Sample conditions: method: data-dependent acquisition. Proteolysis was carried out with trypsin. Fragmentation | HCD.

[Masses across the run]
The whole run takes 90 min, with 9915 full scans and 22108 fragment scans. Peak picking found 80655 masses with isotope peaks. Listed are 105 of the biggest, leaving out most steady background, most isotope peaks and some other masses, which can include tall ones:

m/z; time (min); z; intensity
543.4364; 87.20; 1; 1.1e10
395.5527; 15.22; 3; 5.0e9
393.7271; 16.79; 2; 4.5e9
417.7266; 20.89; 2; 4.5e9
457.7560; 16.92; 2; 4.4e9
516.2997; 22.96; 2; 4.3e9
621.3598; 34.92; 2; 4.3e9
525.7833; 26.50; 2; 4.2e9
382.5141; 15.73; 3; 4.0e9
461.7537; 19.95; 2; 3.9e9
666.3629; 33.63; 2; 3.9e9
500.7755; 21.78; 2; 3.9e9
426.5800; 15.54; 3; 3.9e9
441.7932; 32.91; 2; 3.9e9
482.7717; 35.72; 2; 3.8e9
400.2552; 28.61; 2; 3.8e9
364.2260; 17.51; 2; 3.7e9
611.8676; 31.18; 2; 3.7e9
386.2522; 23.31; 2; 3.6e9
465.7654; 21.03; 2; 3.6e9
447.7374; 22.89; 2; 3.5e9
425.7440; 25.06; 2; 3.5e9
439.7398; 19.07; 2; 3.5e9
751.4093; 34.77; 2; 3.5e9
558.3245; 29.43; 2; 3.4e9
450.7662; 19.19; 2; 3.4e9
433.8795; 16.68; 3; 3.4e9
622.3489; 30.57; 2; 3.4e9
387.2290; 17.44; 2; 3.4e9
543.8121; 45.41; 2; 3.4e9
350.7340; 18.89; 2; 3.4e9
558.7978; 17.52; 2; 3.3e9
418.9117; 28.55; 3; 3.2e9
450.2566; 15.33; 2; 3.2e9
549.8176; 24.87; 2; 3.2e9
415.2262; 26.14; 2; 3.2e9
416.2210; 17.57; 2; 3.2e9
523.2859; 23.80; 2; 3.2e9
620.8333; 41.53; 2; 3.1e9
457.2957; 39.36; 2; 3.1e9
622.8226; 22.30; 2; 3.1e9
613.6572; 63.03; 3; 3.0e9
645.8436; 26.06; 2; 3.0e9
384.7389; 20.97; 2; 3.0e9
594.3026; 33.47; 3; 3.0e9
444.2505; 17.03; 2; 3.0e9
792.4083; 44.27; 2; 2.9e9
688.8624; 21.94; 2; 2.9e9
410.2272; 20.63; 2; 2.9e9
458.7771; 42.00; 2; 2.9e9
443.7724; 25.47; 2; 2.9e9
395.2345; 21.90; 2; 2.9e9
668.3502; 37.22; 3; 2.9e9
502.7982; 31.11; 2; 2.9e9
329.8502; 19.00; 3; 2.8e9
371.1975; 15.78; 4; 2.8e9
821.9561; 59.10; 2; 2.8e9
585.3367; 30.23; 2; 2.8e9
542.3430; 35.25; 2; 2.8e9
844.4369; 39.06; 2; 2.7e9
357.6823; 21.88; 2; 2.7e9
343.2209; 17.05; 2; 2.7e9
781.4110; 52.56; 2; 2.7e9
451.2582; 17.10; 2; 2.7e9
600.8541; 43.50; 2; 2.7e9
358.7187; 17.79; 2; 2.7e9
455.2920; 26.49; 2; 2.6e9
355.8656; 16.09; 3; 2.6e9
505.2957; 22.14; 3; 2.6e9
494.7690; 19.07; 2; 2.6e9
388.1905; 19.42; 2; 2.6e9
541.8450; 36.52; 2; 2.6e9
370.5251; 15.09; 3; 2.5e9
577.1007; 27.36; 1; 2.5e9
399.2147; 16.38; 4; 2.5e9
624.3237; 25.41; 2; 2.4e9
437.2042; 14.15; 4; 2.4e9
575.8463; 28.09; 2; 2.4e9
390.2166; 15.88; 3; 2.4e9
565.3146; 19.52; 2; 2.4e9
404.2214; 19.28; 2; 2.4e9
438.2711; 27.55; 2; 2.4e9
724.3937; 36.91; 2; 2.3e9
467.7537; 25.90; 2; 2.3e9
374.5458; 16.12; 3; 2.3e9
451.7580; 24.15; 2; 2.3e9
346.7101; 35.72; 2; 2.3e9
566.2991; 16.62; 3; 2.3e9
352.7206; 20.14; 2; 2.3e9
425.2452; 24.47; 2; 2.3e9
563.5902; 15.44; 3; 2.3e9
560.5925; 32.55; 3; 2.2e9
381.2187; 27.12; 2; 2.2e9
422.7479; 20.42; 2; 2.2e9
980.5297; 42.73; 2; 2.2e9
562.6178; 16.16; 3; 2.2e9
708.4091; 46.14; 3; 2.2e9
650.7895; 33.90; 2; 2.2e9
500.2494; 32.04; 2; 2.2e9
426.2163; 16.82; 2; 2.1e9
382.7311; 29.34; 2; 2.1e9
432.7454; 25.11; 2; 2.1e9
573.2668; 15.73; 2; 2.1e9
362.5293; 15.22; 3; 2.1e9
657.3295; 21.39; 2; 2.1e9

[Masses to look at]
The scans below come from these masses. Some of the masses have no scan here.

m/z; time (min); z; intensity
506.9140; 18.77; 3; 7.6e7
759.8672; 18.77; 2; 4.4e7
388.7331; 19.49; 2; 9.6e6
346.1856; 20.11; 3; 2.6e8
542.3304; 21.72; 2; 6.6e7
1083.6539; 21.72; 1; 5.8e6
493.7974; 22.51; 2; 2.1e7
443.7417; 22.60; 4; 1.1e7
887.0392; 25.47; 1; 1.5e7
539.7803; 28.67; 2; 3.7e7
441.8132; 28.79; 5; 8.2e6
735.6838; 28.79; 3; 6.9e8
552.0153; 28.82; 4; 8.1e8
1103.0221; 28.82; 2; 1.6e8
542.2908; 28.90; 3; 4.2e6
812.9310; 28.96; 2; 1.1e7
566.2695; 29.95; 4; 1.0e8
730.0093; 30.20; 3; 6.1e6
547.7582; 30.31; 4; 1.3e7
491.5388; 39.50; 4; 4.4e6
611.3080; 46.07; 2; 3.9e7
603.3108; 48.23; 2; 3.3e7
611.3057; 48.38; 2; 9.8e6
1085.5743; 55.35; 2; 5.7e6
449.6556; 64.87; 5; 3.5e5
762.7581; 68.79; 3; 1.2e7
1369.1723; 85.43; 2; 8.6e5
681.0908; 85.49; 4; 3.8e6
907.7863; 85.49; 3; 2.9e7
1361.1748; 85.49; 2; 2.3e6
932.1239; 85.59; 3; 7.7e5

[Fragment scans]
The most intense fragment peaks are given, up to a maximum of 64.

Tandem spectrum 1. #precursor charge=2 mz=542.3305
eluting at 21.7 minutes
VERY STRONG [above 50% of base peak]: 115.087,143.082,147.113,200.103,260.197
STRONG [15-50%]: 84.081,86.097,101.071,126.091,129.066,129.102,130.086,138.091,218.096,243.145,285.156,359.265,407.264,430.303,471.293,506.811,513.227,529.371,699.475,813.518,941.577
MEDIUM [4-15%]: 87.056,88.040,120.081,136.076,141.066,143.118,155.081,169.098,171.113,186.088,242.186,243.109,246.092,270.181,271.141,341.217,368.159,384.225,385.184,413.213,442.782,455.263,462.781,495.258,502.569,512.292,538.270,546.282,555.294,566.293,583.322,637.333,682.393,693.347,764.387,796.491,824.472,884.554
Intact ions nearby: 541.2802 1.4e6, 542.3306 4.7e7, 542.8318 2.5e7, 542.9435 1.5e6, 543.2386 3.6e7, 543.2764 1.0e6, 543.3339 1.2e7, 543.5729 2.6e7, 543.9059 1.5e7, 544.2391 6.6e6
Fragment assignments: 147.11 = y1, 260.20 = y2, 359.27 = y3, 430.30 = y4, 529.37 = y5, 699.48 = y6, 813.52 = y7, 407.26 = y7(2+), 884.55 = y8, 442.78 = y8(2+), 941.58 = y9, 471.29 = y9(2+), 506.81 = y10(2+), 143.08 = b2, 200.10 = b3, 271.14 = b4, 385.18 = b5, 555.29 = b6, 129.10 = y1-H2O, 130.09 = y1-NH3, 242.19 = y2-H2O, 796.49 = y7-NH3, 462.78 = y9-NH3(2+), 368.16 = b5-NH3, 637.33 = b7-NH3, 115.09 = a2, 243.15 = a4, 101.07 = internal-AG-CO, 129.07 = internal-AG, 171.11 = internal-VA, 186.09 = internal-AN, 243.11 = internal-GAN, 270.18 = internal-K(+42.01)V, 285.16 = internal-NK(+42.01), 341.22 = internal-K(+42.01)VA, 384.23 = internal-NK(+42.01)V, 413.21 = internal-GANK(+42.01), 455.26 = internal-ANK(+42.01)V, 84.08 = K-NH3 immonium, 86.10 = L/I immonium, 87.06 = N immonium, 126.09 = K(ac)-NH3 immonium, 143.12 = K(ac) immonium
Peptide: AAGANK(+42.01)VAVIK - 0.90

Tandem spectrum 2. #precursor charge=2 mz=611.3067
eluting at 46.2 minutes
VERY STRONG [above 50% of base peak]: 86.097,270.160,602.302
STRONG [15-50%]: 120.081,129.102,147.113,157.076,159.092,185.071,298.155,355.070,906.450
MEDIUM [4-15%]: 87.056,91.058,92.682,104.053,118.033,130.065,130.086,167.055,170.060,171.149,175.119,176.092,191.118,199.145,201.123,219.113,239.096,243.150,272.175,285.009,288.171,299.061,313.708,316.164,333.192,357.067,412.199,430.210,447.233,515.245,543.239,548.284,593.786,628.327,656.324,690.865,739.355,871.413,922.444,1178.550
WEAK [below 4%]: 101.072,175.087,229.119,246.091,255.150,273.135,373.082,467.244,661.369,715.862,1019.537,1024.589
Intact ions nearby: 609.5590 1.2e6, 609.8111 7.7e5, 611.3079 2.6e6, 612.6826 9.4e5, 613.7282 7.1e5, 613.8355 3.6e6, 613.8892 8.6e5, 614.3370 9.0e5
Fragment assignments: 147.11 = y1, 333.19 = y2, 447.23 = y3, 548.28 = y4, 661.37 = y5, 906.45 = y8, 1019.54 = y9, 316.16 = b2, 430.21 = b4, 129.10 = y1-H2O, 130.09 = y1-NH3, 298.16 = b2-H2O, 412.20 = b4-H2O, 543.24 = b5-H2O, 656.32 = b6-H2O, 871.41 = b8-H2O, 175.09 = a1, 288.17 = a2, 602.30 = parent-H2O(2+), 246.09 = internal-GGM, 86.10 = L/I immonium, 87.06 = N immonium, 104.05 = M immonium, 159.09 = W immonium
Peptide: W(+15.99)LGGMLTNWK - 0.90

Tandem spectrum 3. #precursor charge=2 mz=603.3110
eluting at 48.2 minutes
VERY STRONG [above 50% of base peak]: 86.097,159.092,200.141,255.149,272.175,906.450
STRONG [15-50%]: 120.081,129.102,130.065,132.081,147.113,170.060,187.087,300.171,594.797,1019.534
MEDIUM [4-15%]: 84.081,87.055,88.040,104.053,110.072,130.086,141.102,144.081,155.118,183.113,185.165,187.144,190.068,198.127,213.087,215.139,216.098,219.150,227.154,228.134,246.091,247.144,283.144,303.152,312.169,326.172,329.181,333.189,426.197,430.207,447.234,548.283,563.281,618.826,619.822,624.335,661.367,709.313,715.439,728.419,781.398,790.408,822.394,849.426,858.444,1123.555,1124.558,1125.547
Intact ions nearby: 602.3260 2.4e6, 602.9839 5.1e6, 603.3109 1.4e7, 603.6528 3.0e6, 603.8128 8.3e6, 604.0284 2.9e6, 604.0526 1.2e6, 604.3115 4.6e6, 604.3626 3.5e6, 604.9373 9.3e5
Compared with scan 2, the neutral mass is about 15.99 Da lighter. The peaks in common include scan 2's y1, y2, y3, y4, y5, y8 and y9. Moved by the same mass: that scan's b2 to 300.17.
Fragment assignments: 147.11 = y1, 333.19 = y2, 447.23 = y3, 548.28 = y4, 661.37 = y5, 849.43 = y7, 906.45 = y8, 1019.53 = y9, 300.17 = b2, 129.10 = y1-H2O, 130.09 = y1-NH3, 430.21 = y3-NH3, 272.18 = a2, 594.80 = parent-NH3(2+), 187.14 = internal-LT-CO, 215.14 = internal-LT, 216.10 = internal-TN, 228.13 = internal-LGG, 246.09 = internal-GGM, 329.18 = internal-LTN, 84.08 = K-NH3 immonium, 86.10 = L/I immonium, 87.06 = N immonium, 104.05 = M immonium, 159.09 = W immonium
Peptide: WLGGMLTNWK - 0.99

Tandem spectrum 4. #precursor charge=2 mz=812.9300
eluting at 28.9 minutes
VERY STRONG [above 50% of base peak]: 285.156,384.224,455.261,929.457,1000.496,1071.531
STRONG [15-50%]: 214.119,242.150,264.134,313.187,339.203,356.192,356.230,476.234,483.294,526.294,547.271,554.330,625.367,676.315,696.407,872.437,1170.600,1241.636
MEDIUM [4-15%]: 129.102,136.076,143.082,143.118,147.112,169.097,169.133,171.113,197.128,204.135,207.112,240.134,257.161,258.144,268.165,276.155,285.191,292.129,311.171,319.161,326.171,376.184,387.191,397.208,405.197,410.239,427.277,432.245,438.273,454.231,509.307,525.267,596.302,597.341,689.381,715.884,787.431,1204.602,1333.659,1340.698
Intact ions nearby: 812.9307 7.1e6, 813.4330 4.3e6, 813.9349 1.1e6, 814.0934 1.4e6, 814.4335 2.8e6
Fragment assignments: 147.11 = y1, 276.16 = y2, 405.20 = y3, 476.23 = y4, 547.27 = y5, 676.32 = y6, 872.44 = y8, 929.46 = y9, 1000.50 = y10, 1071.53 = y11, 1170.60 = y12, 1241.64 = y13, 1340.70 = y14, 143.08 = b2, 214.12 = b3, 285.16 = b4, 384.22 = b5, 455.26 = b6, 554.33 = b7, 625.37 = b8, 696.41 = b9, 129.10 = y1-H2O, 258.14 = y2-H2O, 387.19 = y3-H2O, 257.16 = a4, 356.23 = a5, 143.12 = internal-AV-CO, 169.13 = internal-PV-CO, 171.11 = internal-AV, 197.13 = internal-PV, 242.15 = internal-AAV, 313.19 = internal-AAAV, 326.17 = internal-PVE, 397.21 = internal-PVEA
Peptide: AAAAVAVAAGPVEAAEEK - 0.99

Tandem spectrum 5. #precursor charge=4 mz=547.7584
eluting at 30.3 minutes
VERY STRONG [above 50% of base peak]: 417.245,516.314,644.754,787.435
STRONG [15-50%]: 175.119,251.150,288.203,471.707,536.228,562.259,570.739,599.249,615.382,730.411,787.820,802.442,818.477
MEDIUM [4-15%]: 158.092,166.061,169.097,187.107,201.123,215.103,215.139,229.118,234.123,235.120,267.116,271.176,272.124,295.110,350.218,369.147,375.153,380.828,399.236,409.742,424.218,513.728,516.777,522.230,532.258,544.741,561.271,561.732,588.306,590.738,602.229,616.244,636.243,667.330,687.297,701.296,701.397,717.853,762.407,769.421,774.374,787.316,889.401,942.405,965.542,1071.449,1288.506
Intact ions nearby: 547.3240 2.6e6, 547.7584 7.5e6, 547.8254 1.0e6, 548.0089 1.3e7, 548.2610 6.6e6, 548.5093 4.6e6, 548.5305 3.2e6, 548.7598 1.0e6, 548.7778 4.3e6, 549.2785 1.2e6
Fragment assignments: 175.12 = y1, 288.20 = y2, 417.25 = y3, 516.31 = y4, 615.38 = y5, 730.41 = y6, 787.44 = y7, 251.15 = b2, 350.22 = b3, 942.41 = b8, 471.71 = b8(2+), 1071.45 = b9, 536.23 = b9(2+), 616.24 = b10(2+), 1288.51 = b11, 644.75 = b11(2+), 701.30 = b12(2+), 787.32 = b14(2+), 158.09 = y1-NH3, 271.18 = y2-NH3, 399.24 = y3-H2O, 769.42 = y7-H2O, 636.24 = b11-NH3(2+), 187.11 = internal-DV-CO, 201.12 = internal-VE-CO, 215.10 = internal-DV, 229.12 = internal-VE, 272.12 = internal-GDV, 787.82 = b14(2+) isotope
Peptide: LHVHDEN(-17.03)NEC(+57.02)GIGDVVEIR - 0.35; alternatively LHVHDENN(-17.03)EC(+57.02)GIGDVVEIR - 0.35
Localization is not certain.

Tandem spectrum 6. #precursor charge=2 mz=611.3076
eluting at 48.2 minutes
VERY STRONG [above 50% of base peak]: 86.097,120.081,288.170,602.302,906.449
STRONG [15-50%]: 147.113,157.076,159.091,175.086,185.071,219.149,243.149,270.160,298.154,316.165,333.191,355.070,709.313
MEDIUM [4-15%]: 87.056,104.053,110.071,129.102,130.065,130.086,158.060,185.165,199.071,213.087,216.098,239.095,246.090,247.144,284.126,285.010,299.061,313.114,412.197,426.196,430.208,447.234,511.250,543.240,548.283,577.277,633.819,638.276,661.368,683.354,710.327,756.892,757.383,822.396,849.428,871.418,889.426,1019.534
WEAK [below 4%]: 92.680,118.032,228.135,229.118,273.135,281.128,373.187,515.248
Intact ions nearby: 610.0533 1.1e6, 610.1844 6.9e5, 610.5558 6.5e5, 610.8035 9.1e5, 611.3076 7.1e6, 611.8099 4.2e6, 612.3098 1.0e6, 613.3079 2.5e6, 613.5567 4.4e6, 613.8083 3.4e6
Same precursor as scan 2, but 2 min later. The peaks in common include scan 2's b4, y1, y2, y3, y4, y5, y8 and y9.
Fragment assignments: 147.11 = y1, 333.19 = y2, 447.23 = y3, 548.28 = y4, 661.37 = y5, 849.43 = y7, 906.45 = y8, 1019.53 = y9, 316.17 = b2, 373.19 = b3, 430.21 = b4, 889.43 = b8, 129.10 = y1-H2O, 130.09 = y1-NH3, 298.15 = b2-H2O, 412.20 = b4-H2O, 543.24 = b5-H2O, 871.42 = b8-H2O, 175.09 = a1, 288.17 = a2, 602.30 = parent-H2O(2+), 216.10 = internal-TN, 228.14 = internal-LGG, 246.09 = internal-GGM, 86.10 = L/I immonium, 87.06 = N immonium, 104.05 = M immonium, 159.09 = W immonium
Peptide: W(+15.99)LGGMLTNWK - 0.90

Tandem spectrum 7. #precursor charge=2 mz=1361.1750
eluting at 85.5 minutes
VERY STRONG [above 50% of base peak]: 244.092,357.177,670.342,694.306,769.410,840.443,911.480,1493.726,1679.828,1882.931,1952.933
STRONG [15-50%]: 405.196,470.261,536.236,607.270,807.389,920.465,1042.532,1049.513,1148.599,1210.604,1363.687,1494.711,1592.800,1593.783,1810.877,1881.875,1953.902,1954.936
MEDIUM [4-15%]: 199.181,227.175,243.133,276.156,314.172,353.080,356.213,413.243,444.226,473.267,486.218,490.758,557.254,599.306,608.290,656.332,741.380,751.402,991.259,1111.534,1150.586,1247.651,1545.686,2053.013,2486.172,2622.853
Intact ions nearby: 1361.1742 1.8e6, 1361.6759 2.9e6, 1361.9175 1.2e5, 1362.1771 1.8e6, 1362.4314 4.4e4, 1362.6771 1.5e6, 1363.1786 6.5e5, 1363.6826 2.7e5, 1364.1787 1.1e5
Fragment assignments: 276.16 = y2, 405.20 = y3, 536.24 = y4, 607.27 = y5, 694.31 = y6, 807.39 = y7, 920.47 = y8, 1049.51 = y9, 1148.60 = y10, 1247.65 = y11, 1493.73 = y13, 1592.80 = y14, 1679.83 = y15, 1810.88 = y16, 1881.88 = y17, 1952.93 = y18, 244.09 = b2, 357.18 = b3, 470.26 = b4, 599.31 = b5, 670.34 = b6, 769.41 = b7, 840.44 = b8, 911.48 = b9, 1042.53 = b10, 751.40 = b7-H2O, 1111.53 = b11-H2O, 1210.60 = b12-H2O, 199.18 = internal-II-CO, 227.18 = internal-II, 243.13 = internal-IE, 314.17 = internal-IEA
Peptide: DQIIEAVAAMSVMDVVELISAMEEK - 0.99

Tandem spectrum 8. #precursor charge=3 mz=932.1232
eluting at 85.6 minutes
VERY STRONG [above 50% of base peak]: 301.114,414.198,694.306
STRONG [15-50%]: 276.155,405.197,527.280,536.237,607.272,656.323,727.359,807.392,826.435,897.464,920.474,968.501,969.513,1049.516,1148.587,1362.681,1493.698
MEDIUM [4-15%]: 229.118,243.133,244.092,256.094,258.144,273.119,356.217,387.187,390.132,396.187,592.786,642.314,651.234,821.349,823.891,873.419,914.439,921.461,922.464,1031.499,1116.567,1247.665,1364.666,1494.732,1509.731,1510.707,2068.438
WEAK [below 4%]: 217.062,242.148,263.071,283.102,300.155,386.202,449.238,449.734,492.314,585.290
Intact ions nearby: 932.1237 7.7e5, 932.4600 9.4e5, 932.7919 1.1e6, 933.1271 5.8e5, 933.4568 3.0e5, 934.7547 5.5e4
Fragment assignments: 276.16 = y2, 405.20 = y3, 536.24 = y4, 607.27 = y5, 694.31 = y6, 807.39 = y7, 920.47 = y8, 1049.52 = y9, 1148.59 = y10, 1247.67 = y11, 1362.68 = y12, 301.11 = b2, 414.20 = b3, 527.28 = b4, 656.32 = b5, 727.36 = b6, 826.44 = b7, 897.46 = b8, 968.50 = b9, 258.14 = y2-H2O, 387.19 = y3-H2O, 1031.50 = y9-H2O, 283.10 = b2-H2O, 396.19 = b3-H2O, 273.12 = a2, 386.20 = a3, 229.12 = internal-VE, 242.15 = internal-QI, 243.13 = internal-IE, 300.16 = internal-EAV, 356.22 = internal-IIE, 390.13 = internal-MEE, 969.51 = b9 isotope
Peptide: (+57.02)-DQIIEAVAAM(+15.99)SVMDVVELISAMEEK - 0.45; alternatively (+57.02)-DQIIEAVAAMSVM(+15.99)DVVELISAMEEK - 0.25
Localization is not certain.

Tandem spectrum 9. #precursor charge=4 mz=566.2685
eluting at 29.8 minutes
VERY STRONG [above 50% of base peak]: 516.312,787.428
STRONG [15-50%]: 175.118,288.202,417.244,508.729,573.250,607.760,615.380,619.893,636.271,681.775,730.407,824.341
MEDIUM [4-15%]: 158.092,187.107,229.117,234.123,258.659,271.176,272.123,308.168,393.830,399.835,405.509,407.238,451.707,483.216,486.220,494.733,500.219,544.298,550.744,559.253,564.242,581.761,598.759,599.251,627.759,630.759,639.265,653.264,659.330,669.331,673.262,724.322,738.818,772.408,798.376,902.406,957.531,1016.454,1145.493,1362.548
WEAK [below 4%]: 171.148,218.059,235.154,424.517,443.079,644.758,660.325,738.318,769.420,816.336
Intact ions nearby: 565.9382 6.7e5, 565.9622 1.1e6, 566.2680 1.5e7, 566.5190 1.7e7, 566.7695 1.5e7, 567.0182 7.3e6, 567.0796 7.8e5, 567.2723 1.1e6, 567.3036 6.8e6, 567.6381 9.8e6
Fragment assignments: 175.12 = y1, 288.20 = y2, 417.24 = y3, 516.31 = y4, 258.66 = y4(2+), 615.38 = y5, 730.41 = y6, 787.43 = y7, 957.53 = y9, 308.17 = b2, 407.24 = b3, 544.30 = b4, 659.33 = b5, 902.41 = b7, 451.71 = b7(2+), 1016.45 = b8, 508.73 = b8(2+), 1145.49 = b9, 573.25 = b9(2+), 653.26 = b10(2+), 1362.55 = b11, 681.78 = b11(2+), 738.32 = b12(2+), 824.34 = b14(2+), 158.09 = y1-NH3, 271.18 = y2-NH3, 769.42 = y7-H2O, 500.22 = b8-NH3(2+), 564.24 = b9-H2O(2+), 644.76 = b10-NH3(2+), 673.26 = b11-NH3(2+), 218.06 = internal-C(+57.02)G, 229.12 = internal-VE, 272.12 = internal-GDV, 738.82 = b12(2+) isotope
Peptide: (+57.02)-LHVHDENNEC(+57.02)GIGDVVEIR - 0.40; alternatively LH(+57.02)VHDENNEC(+57.02)GIGDVVEIR - 0.30
Localization is not certain.

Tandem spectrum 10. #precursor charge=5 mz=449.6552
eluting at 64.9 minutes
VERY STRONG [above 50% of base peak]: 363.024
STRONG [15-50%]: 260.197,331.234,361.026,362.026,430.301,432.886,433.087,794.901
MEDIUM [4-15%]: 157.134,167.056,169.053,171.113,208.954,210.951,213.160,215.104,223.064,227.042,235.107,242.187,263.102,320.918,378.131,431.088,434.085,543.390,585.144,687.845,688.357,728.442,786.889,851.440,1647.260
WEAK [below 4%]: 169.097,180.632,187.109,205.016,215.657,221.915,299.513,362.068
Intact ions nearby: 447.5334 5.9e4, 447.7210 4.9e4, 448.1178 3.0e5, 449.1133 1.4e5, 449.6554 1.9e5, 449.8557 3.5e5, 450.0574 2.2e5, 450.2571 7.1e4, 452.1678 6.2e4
Fragment assignments: 260.20 = y2, 331.23 = y3, 430.30 = y4, 215.66 = y4(2+), 543.39 = y5, 215.10 = b2, 794.90 = b14(2+), 851.44 = b15(2+), 242.19 = y2-H2O, 187.11 = a2, 378.13 = internal-DFD
Peptide: VDFDADKLKENLEALLVALK - 0.90

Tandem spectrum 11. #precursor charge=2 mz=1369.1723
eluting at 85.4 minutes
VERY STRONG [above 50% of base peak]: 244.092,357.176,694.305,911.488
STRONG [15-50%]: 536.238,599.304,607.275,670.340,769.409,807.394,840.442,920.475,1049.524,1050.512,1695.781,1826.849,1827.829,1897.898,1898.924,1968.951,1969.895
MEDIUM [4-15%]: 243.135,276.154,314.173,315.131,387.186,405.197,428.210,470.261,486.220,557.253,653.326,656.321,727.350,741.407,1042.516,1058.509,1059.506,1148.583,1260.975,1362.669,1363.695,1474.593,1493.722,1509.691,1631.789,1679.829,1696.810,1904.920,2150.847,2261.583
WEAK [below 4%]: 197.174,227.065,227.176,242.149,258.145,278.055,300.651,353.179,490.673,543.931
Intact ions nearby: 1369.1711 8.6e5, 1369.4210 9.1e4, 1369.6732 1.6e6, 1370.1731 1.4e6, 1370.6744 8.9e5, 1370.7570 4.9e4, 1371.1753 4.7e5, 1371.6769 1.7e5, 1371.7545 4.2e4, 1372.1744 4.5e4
Compared with scan 7, this peptide measures about 15.99 Da heavier. Recurring here: that scan's y5, y6, y7, y8, y9, y10, y13 and y15. Moved by the same mass: that scan's b10 to 1058.51, y16 to 1826.85, y17 to 1897.90, y18 to 1968.95.
Fragment assignments: 276.15 = y2, 405.20 = y3, 536.24 = y4, 607.28 = y5, 694.31 = y6, 807.39 = y7, 920.48 = y8, 1049.52 = y9, 1148.58 = y10, 1362.67 = y12, 1493.72 = y13, 1679.83 = y15, 1826.85 = y16, 1897.90 = y17, 1968.95 = y18, 244.09 = b2, 357.18 = b3, 470.26 = b4, 599.30 = b5, 670.34 = b6, 769.41 = b7, 840.44 = b8, 911.49 = b9, 1058.51 = b10, 258.15 = y2-H2O, 387.19 = y3-H2O, 227.07 = b2-NH3, 227.18 = internal-II, 242.15 = internal-QI, 243.14 = internal-IE, 314.17 = internal-IEA, 1059.51 = b10 isotope
Peptide: DQIIEAVAAM(+15.99)SVMDVVELISAMEEK - 0.98

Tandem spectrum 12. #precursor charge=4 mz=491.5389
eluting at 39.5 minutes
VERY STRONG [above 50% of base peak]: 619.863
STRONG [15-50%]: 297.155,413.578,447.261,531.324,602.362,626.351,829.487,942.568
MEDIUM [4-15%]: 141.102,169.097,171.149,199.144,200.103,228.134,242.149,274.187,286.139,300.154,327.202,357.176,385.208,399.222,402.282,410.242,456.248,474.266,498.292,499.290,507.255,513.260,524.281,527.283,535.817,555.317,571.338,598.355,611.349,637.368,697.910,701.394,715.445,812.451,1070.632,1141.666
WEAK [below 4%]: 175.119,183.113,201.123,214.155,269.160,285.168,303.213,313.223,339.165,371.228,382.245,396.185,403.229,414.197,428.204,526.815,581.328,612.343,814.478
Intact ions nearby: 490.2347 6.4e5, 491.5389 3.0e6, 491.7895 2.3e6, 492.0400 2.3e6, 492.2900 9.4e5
Fragment assignments: 303.21 = y2, 402.28 = y3, 531.32 = y4, 602.36 = y5, 715.45 = y6, 829.49 = y7, 942.57 = y8, 1070.63 = y9, 535.82 = y9(2+), 1141.67 = y10, 571.34 = y10(2+), 619.86 = y11(2+), 413.58 = y11(3+), 697.91 = y13(2+), 199.14 = b2, 385.21 = b4, 498.29 = b5, 626.35 = b7, 526.82 = y9-H2O(2+), 611.35 = y11-NH3(2+), 171.15 = a2, 598.36 = a7, 141.10 = internal-PA-CO, 169.10 = internal-PA, 200.10 = internal-AQ, 214.16 = internal-QI-CO, 228.13 = internal-IN, 242.15 = internal-QI, 286.14 = internal-VAD, 297.16 = internal-PAQ, 300.15 = internal-ADI, 357.18 = internal-DIAG, 399.22 = internal-VADI, 410.24 = internal-PAQI, 524.28 = internal-PAQIN, 637.37 = internal-PAQINI
Peptide: VVADIAGVPAQINIAEVRK - 0.99

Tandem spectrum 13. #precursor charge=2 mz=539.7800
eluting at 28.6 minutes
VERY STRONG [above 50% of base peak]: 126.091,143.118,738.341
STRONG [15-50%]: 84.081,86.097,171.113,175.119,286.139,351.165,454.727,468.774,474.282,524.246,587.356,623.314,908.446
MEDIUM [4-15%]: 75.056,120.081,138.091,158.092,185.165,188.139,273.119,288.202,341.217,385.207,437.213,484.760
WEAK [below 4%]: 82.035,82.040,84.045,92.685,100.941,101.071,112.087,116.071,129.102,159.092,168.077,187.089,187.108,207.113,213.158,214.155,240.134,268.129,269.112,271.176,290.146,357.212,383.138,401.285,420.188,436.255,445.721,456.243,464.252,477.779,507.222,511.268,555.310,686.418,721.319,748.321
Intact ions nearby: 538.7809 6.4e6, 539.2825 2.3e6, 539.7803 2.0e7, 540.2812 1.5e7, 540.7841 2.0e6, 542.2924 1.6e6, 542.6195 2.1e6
Fragment assignments: 175.12 = y1, 290.15 = y2, 437.21 = y3, 524.25 = y4, 623.31 = y5, 738.34 = y6, 908.45 = y7, 454.73 = y7(2+), 511.27 = y8(2+), 171.11 = b2, 341.22 = b3, 456.24 = b4, 555.31 = b5, 158.09 = y1-NH3, 273.12 = y2-NH3, 420.19 = y3-NH3, 507.22 = y4-NH3, 721.32 = y6-NH3, 445.72 = y7-H2O(2+), 143.12 = a2, 187.11 = internal-VS, 286.14 = internal-K(+42.01)D, 385.21 = internal-K(+42.01)DV, 86.10 = L/I immonium, 112.09 = R-NH3 immonium, 120.08 = F immonium, 126.09 = K(ac)-NH3 immonium
Peptide: GIK(+42.01)DVSFDR - 0.90

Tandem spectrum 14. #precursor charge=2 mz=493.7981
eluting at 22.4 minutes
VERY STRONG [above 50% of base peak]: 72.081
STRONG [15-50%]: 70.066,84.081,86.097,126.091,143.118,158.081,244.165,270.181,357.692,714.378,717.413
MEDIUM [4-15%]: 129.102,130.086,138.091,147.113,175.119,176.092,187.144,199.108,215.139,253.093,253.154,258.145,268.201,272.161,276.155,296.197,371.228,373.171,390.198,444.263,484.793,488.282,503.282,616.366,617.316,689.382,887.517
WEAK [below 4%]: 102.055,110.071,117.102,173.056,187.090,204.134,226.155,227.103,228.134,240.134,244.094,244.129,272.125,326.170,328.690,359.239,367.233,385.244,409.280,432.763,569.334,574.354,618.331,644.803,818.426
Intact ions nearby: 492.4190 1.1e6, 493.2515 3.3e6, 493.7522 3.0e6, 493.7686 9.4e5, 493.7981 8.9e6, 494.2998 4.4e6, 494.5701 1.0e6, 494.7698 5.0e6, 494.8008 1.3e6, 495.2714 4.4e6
Fragment assignments: 147.11 = y1, 276.16 = y2, 390.20 = y3, 503.28 = y4, 616.37 = y5, 717.41 = y6, 887.52 = y7, 444.26 = y7(2+), 270.18 = b2, 371.23 = b3, 129.10 = y1-H2O, 130.09 = y1-NH3, 258.15 = y2-H2O, 373.17 = y3-NH3, 253.15 = b2-NH3, 484.79 = parent-H2O(2+), 187.14 = internal-TL-CO, 215.14 = internal-TL, 228.13 = internal-LN, 244.09 = internal-NE, 244.17 = internal-K(+42.01)T-CO, 272.16 = internal-K(+42.01)T, 367.23 = internal-K(+42.01)TL-H2O, 385.24 = internal-K(+42.01)TL, 72.08 = V immonium, 84.08 = K-NH3 immonium, 86.10 = L/I immonium, 102.06 = E immonium, 126.09 = K(ac)-NH3 immonium, 143.12 = K(ac) immonium
Peptide: VK(+42.01)TLLNEK - 0.90

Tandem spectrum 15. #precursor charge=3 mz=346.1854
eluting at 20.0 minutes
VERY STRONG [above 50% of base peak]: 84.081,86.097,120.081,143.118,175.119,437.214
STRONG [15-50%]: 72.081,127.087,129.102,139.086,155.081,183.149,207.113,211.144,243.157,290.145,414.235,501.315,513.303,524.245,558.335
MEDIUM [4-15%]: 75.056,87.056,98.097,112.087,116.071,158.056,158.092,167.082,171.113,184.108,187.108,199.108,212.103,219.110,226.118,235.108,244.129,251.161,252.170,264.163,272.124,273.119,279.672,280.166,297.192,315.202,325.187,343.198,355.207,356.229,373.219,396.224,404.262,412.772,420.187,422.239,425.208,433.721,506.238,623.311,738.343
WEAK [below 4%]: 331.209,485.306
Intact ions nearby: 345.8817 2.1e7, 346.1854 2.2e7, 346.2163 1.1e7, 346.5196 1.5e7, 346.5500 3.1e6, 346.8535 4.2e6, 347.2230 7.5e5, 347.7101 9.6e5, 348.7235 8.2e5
Relative to scan 13, the neutral mass is about 42.01 Da lighter. Shared peaks include that scan's b2, y1, y2, y3, y4, y5 and y6. Moved by the same mass, divided by the ion's charge: scan 13's b4 to 414.24, b5 to 513.30, y7(2+) to 433.72.
Fragment assignments: 175.12 = y1, 290.15 = y2, 437.21 = y3, 219.11 = y3(2+), 524.25 = y4, 623.31 = y5, 738.34 = y6, 433.72 = y7(2+), 171.11 = b2, 414.24 = b4, 513.30 = b5, 158.09 = y1-NH3, 273.12 = y2-NH3, 420.19 = y3-NH3, 506.24 = y4-H2O, 425.21 = y7-NH3(2+), 396.22 = b4-H2O, 199.11 = b4-NH3(2+), 143.12 = a2, 485.31 = a5, 187.11 = internal-VS, 207.11 = internal-SF-CO, 235.11 = internal-SF, 244.13 = internal-KD, 343.20 = internal-KDV, 72.08 = V immonium, 84.08 = K-NH3 immonium, 86.10 = L/I immonium, 112.09 = R-NH3 immonium, 120.08 = F immonium
Peptide: GIKDVSFDR - 0.99

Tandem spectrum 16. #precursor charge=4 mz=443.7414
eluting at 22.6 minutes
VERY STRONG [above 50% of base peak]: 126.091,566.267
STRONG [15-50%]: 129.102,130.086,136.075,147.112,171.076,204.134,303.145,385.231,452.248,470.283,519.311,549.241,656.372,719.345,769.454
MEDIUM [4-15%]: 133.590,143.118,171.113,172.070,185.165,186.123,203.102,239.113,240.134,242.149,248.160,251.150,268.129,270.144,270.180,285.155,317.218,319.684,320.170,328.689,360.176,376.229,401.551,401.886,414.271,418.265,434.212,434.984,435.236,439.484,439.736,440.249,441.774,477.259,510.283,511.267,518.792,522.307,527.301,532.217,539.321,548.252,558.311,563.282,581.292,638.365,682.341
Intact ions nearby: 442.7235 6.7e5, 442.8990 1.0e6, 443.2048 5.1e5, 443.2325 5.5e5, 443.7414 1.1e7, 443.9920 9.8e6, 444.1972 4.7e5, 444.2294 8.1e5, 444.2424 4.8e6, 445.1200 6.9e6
Fragment assignments: 147.11 = y1, 204.13 = y2, 317.22 = y3, 418.27 = y4, 519.31 = y5, 656.37 = y6, 328.69 = y6(2+), 769.45 = y7, 385.23 = y7(2+), 441.77 = y8(2+), 470.28 = y9(2+), 527.30 = y10(2+), 320.17 = b2, 434.21 = b3, 549.24 = b4, 719.35 = b5, 360.18 = b5(2+), 129.10 = y1-H2O, 130.09 = y1-NH3, 186.12 = y2-H2O, 638.37 = y6-H2O, 319.68 = y6-H2O(2+), 376.23 = y7-H2O(2+), 518.79 = y10-NH3(2+), 303.15 = b2-NH3, 532.22 = b4-NH3, 439.48 = parent-NH3(4+), 171.11 = internal-GI, 172.07 = internal-NG, 203.10 = internal-TT, 239.11 = internal-HT, 251.15 = internal-IH, 285.16 = internal-K(+42.01)N, 126.09 = K(ac)-NH3 immonium, 136.08 = Y immonium, 143.12 = K(ac) immonium, 439.74 = parent-NH3(4+) isotope
Peptide: YRNDK(+42.01)NGIIHTTIGK - 0.90

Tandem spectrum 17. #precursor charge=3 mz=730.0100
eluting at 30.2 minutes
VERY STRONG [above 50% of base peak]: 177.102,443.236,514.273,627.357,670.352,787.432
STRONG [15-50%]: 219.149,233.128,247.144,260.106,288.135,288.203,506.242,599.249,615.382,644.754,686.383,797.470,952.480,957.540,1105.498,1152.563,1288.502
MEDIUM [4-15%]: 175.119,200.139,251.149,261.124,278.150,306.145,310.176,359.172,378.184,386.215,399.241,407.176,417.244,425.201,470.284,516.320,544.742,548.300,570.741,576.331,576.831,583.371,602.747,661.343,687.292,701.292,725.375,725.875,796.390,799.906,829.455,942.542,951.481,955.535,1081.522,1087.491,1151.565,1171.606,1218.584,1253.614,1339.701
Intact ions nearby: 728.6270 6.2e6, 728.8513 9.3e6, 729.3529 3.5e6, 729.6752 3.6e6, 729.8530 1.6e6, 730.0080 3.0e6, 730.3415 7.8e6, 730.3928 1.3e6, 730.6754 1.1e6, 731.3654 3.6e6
Fragment assignments: 175.12 = y1, 288.20 = y2, 417.24 = y3, 516.32 = y4, 615.38 = y5, 787.43 = y7, 957.54 = y9, 251.15 = b2, 1288.50 = b11, 644.75 = b11(2+), 701.29 = b12(2+), 399.24 = y3-H2O
Peptide: LHVHDEN(-17.03)NEC(+57.02)GIGDVVEIR - 0.35; alternatively LHVHDENN(-17.03)EC(+57.02)GIGDVVEIR - 0.35
Localization is not certain.

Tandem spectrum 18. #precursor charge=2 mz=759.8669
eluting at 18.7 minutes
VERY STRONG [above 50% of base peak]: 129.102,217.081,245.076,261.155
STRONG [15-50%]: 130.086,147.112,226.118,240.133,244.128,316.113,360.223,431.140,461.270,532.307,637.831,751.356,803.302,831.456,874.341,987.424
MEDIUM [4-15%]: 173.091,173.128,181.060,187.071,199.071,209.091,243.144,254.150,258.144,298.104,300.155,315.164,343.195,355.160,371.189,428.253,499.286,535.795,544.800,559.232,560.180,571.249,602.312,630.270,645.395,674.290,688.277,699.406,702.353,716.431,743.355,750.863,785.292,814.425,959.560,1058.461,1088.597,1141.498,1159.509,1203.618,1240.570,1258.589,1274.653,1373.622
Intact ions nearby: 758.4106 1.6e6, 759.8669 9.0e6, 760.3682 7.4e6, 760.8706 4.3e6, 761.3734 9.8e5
Fragment assignments: 147.11 = y1, 261.16 = y2, 360.22 = y3, 461.27 = y4, 532.31 = y5, 645.40 = y6, 716.43 = y7, 831.46 = y8, 1088.60 = y10, 544.80 = y10(2+), 1203.62 = y11, 602.31 = y11(2+), 1274.65 = y12, 637.83 = y12(2+), 702.35 = y13(2+), 245.08 = b2, 316.11 = b3, 431.14 = b4, 560.18 = b5, 688.28 = b6, 803.30 = b7, 874.34 = b8, 987.42 = b9, 1058.46 = b10, 1159.51 = b11, 129.10 = y1-H2O, 130.09 = y1-NH3, 243.14 = y2-H2O, 244.13 = y2-NH3, 343.20 = y3-NH3, 699.41 = y7-NH3, 814.43 = y8-NH3, 535.80 = y10-H2O(2+), 298.10 = b3-H2O, 785.29 = b7-H2O, 1141.50 = b11-H2O, 571.25 = b11-H2O(2+), 1240.57 = b12-H2O, 217.08 = a2, 750.86 = parent-H2O(2+), 751.36 = parent-NH3(2+), 173.09 = internal-AT, 187.07 = internal-AD, 240.13 = internal-EK-H2O, 258.14 = internal-EK, 300.16 = internal-DAI, 315.16 = internal-KDA, 371.19 = internal-DAIA
Peptide: DEADEKDAIATVNK - 0.99

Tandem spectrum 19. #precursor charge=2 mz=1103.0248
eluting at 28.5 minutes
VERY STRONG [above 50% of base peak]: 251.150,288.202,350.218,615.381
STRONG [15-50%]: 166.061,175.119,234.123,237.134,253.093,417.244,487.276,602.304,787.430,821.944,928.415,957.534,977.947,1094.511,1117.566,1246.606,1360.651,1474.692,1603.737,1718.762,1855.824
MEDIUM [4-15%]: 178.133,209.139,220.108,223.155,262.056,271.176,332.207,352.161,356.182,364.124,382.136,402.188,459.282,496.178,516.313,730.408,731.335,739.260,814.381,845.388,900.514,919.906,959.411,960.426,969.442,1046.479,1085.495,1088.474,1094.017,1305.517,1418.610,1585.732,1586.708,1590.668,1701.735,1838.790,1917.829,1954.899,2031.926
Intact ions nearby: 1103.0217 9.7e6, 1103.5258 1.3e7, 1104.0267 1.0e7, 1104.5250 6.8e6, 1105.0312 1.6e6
Fragment assignments: 175.12 = y1, 288.20 = y2, 417.24 = y3, 516.31 = y4, 615.38 = y5, 730.41 = y6, 787.43 = y7, 900.51 = y8, 957.53 = y9, 1117.57 = y10, 1246.61 = y11, 1360.65 = y12, 1474.69 = y13, 1603.74 = y14, 1718.76 = y15, 1855.82 = y16, 928.42 = y16(2+), 1954.90 = y17, 977.95 = y17(2+), 1046.48 = y18(2+), 251.15 = b2, 350.22 = b3, 487.28 = b4, 602.30 = b5, 845.39 = b7, 1088.47 = b9, 1305.52 = b11, 1418.61 = b12, 1590.67 = b14, 1917.83 = b17, 271.18 = y2-NH3, 1585.73 = y14-H2O, 1586.71 = y14-NH3, 1701.74 = y15-NH3, 1838.79 = y16-NH3, 919.91 = y16-NH3(2+), 969.44 = y17-NH3(2+), 332.21 = b3-H2O, 223.16 = a2, 459.28 = a4, 1094.02 = parent-H2O(2+), 1094.51 = parent-NH3(2+), 209.14 = internal-HV-CO, 237.13 = internal-HV, 253.09 = internal-HD, 352.16 = internal-VHD, 364.12 = internal-HDE-H2O, 382.14 = internal-HDE, 496.18 = internal-HDEN
Peptide: LHVHDENNEC(+57.02)GIGDVVEIR - 0.99

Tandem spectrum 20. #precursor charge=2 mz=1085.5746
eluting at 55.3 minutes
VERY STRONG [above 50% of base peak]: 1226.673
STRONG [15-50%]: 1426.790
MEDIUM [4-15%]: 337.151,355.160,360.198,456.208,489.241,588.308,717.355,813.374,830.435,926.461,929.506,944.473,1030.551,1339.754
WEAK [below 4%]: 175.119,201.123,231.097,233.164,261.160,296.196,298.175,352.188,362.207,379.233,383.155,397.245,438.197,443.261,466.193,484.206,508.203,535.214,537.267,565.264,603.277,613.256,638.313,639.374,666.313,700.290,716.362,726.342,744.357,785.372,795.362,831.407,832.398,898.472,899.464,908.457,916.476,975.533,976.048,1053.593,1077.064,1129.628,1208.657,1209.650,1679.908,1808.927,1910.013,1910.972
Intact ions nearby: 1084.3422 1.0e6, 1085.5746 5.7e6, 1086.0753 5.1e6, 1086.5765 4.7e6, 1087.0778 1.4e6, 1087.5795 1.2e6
Fragment assignments: 175.12 = y1, 360.20 = y3, 489.24 = y4, 588.31 = y5, 717.36 = y6, 830.44 = y7, 929.51 = y8, 1030.55 = y9, 1129.63 = y10, 1226.67 = y11, 1339.75 = y12, 1426.79 = y13, 1679.91 = y16, 1808.93 = y17, 261.16 = b2, 362.21 = b3, 744.36 = b7, 944.47 = b9, 1208.66 = y11-H2O, 1209.65 = y11-NH3, 726.34 = b7-H2O, 813.37 = b8-H2O, 926.46 = b9-H2O, 233.16 = a2, 716.36 = a7, 916.48 = a9, 1077.06 = parent-NH3(2+), 201.12 = internal-SI, 231.10 = internal-TE, 298.18 = internal-SIP, 383.16 = internal-ED(-18.01)GV, 397.25 = internal-VSIP, 639.37 = internal-PVTVIE
Peptide: IFTED(-18.01)GVSIPVTVIEVEANR - 0.75; alternatively IFTE(-18.01)DGVSIPVTVIEVEANR - 0.10
Localization is not certain.

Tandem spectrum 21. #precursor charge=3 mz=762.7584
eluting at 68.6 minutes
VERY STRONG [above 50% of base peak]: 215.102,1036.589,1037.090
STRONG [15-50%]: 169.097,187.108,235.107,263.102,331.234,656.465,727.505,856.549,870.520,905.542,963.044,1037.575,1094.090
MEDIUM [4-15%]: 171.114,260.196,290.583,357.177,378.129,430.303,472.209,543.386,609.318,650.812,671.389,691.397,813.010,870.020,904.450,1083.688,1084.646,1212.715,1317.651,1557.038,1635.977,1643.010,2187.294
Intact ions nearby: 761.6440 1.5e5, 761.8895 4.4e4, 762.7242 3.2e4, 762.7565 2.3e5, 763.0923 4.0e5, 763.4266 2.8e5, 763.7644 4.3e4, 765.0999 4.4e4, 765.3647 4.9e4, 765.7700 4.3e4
Fragment assignments: 260.20 = y2, 331.23 = y3, 430.30 = y4, 543.39 = y5, 656.47 = y6, 727.51 = y7, 856.55 = y8, 1083.69 = y10, 1212.72 = y11, 870.02 = y15(2+), 905.54 = y16(2+), 963.04 = y17(2+), 1036.59 = y18(2+), 1094.09 = y19(2+), 215.10 = b2, 904.45 = b8, 1317.65 = b11, 650.81 = b11-NH3(2+), 187.11 = a2, 171.11 = internal-VA, 235.11 = internal-DF-CO, 263.10 = internal-DF, 357.18 = internal-ENL, 378.13 = internal-DFD, 1037.09 = y18(2+) isotope
Peptide: VDFDADKLK(+42.01)ENLEALLVALK - 0.45; alternatively VDFDADK(+42.01)LKENLEALLVALK - 0.40
Localization is not certain.

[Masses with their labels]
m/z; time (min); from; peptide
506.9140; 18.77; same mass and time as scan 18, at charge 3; DEADEKDAIATVNK
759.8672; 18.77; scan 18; DEADEKDAIATVNK
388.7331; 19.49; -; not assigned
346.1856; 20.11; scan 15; GIKDVSFDR
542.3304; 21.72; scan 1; AAGANK(+42.01)VAVIK
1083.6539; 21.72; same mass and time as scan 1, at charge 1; AAGANK(+42.01)VAVIK
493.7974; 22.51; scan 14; VK(+42.01)TLLNEK
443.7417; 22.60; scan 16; YRNDK(+42.01)NGIIHTTIGK
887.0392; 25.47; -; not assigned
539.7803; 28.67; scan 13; GIK(+42.01)DVSFDR
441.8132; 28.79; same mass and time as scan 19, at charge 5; LHVHDENNEC(+57.02)GIGDVVEIR
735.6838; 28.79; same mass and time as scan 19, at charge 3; LHVHDENNEC(+57.02)GIGDVVEIR
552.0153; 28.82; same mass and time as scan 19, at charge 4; LHVHDENNEC(+57.02)GIGDVVEIR
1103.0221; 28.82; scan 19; LHVHDENNEC(+57.02)GIGDVVEIR
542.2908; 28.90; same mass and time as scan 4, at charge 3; AAAAVAVAAGPVEAAEEK
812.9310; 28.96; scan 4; AAAAVAVAAGPVEAAEEK
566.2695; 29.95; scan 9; (+57.02)-LHVHDENNEC(+57.02)GIGDVVEIR (only a guess)
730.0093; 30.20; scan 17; LHVHDEN(-17.03)NEC(+57.02)GIGDVVEIR (only a guess)
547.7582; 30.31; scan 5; LHVHDEN(-17.03)NEC(+57.02)GIGDVVEIR (only a guess)
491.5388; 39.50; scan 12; VVADIAGVPAQINIAEVRK
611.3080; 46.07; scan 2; W(+15.99)LGGMLTNWK
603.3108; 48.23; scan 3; WLGGMLTNWK
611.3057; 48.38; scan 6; W(+15.99)LGGMLTNWK
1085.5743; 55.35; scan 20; IFTED(-18.01)GVSIPVTVIEVEANR (site uncertain)
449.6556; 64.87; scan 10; VDFDADKLKENLEALLVALK
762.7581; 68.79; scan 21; VDFDADKLK(+42.01)ENLEALLVALK (site uncertain)
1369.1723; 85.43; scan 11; DQIIEAVAAM(+15.99)SVMDVVELISAMEEK
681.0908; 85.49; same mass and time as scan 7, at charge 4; DQIIEAVAAMSVMDVVELISAMEEK
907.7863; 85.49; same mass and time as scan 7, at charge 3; DQIIEAVAAMSVMDVVELISAMEEK
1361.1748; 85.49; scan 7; DQIIEAVAAMSVMDVVELISAMEEK
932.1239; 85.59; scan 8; (+57.02)-DQIIEAVAAM(+15.99)SVMDVVELISAMEEK (only a guess)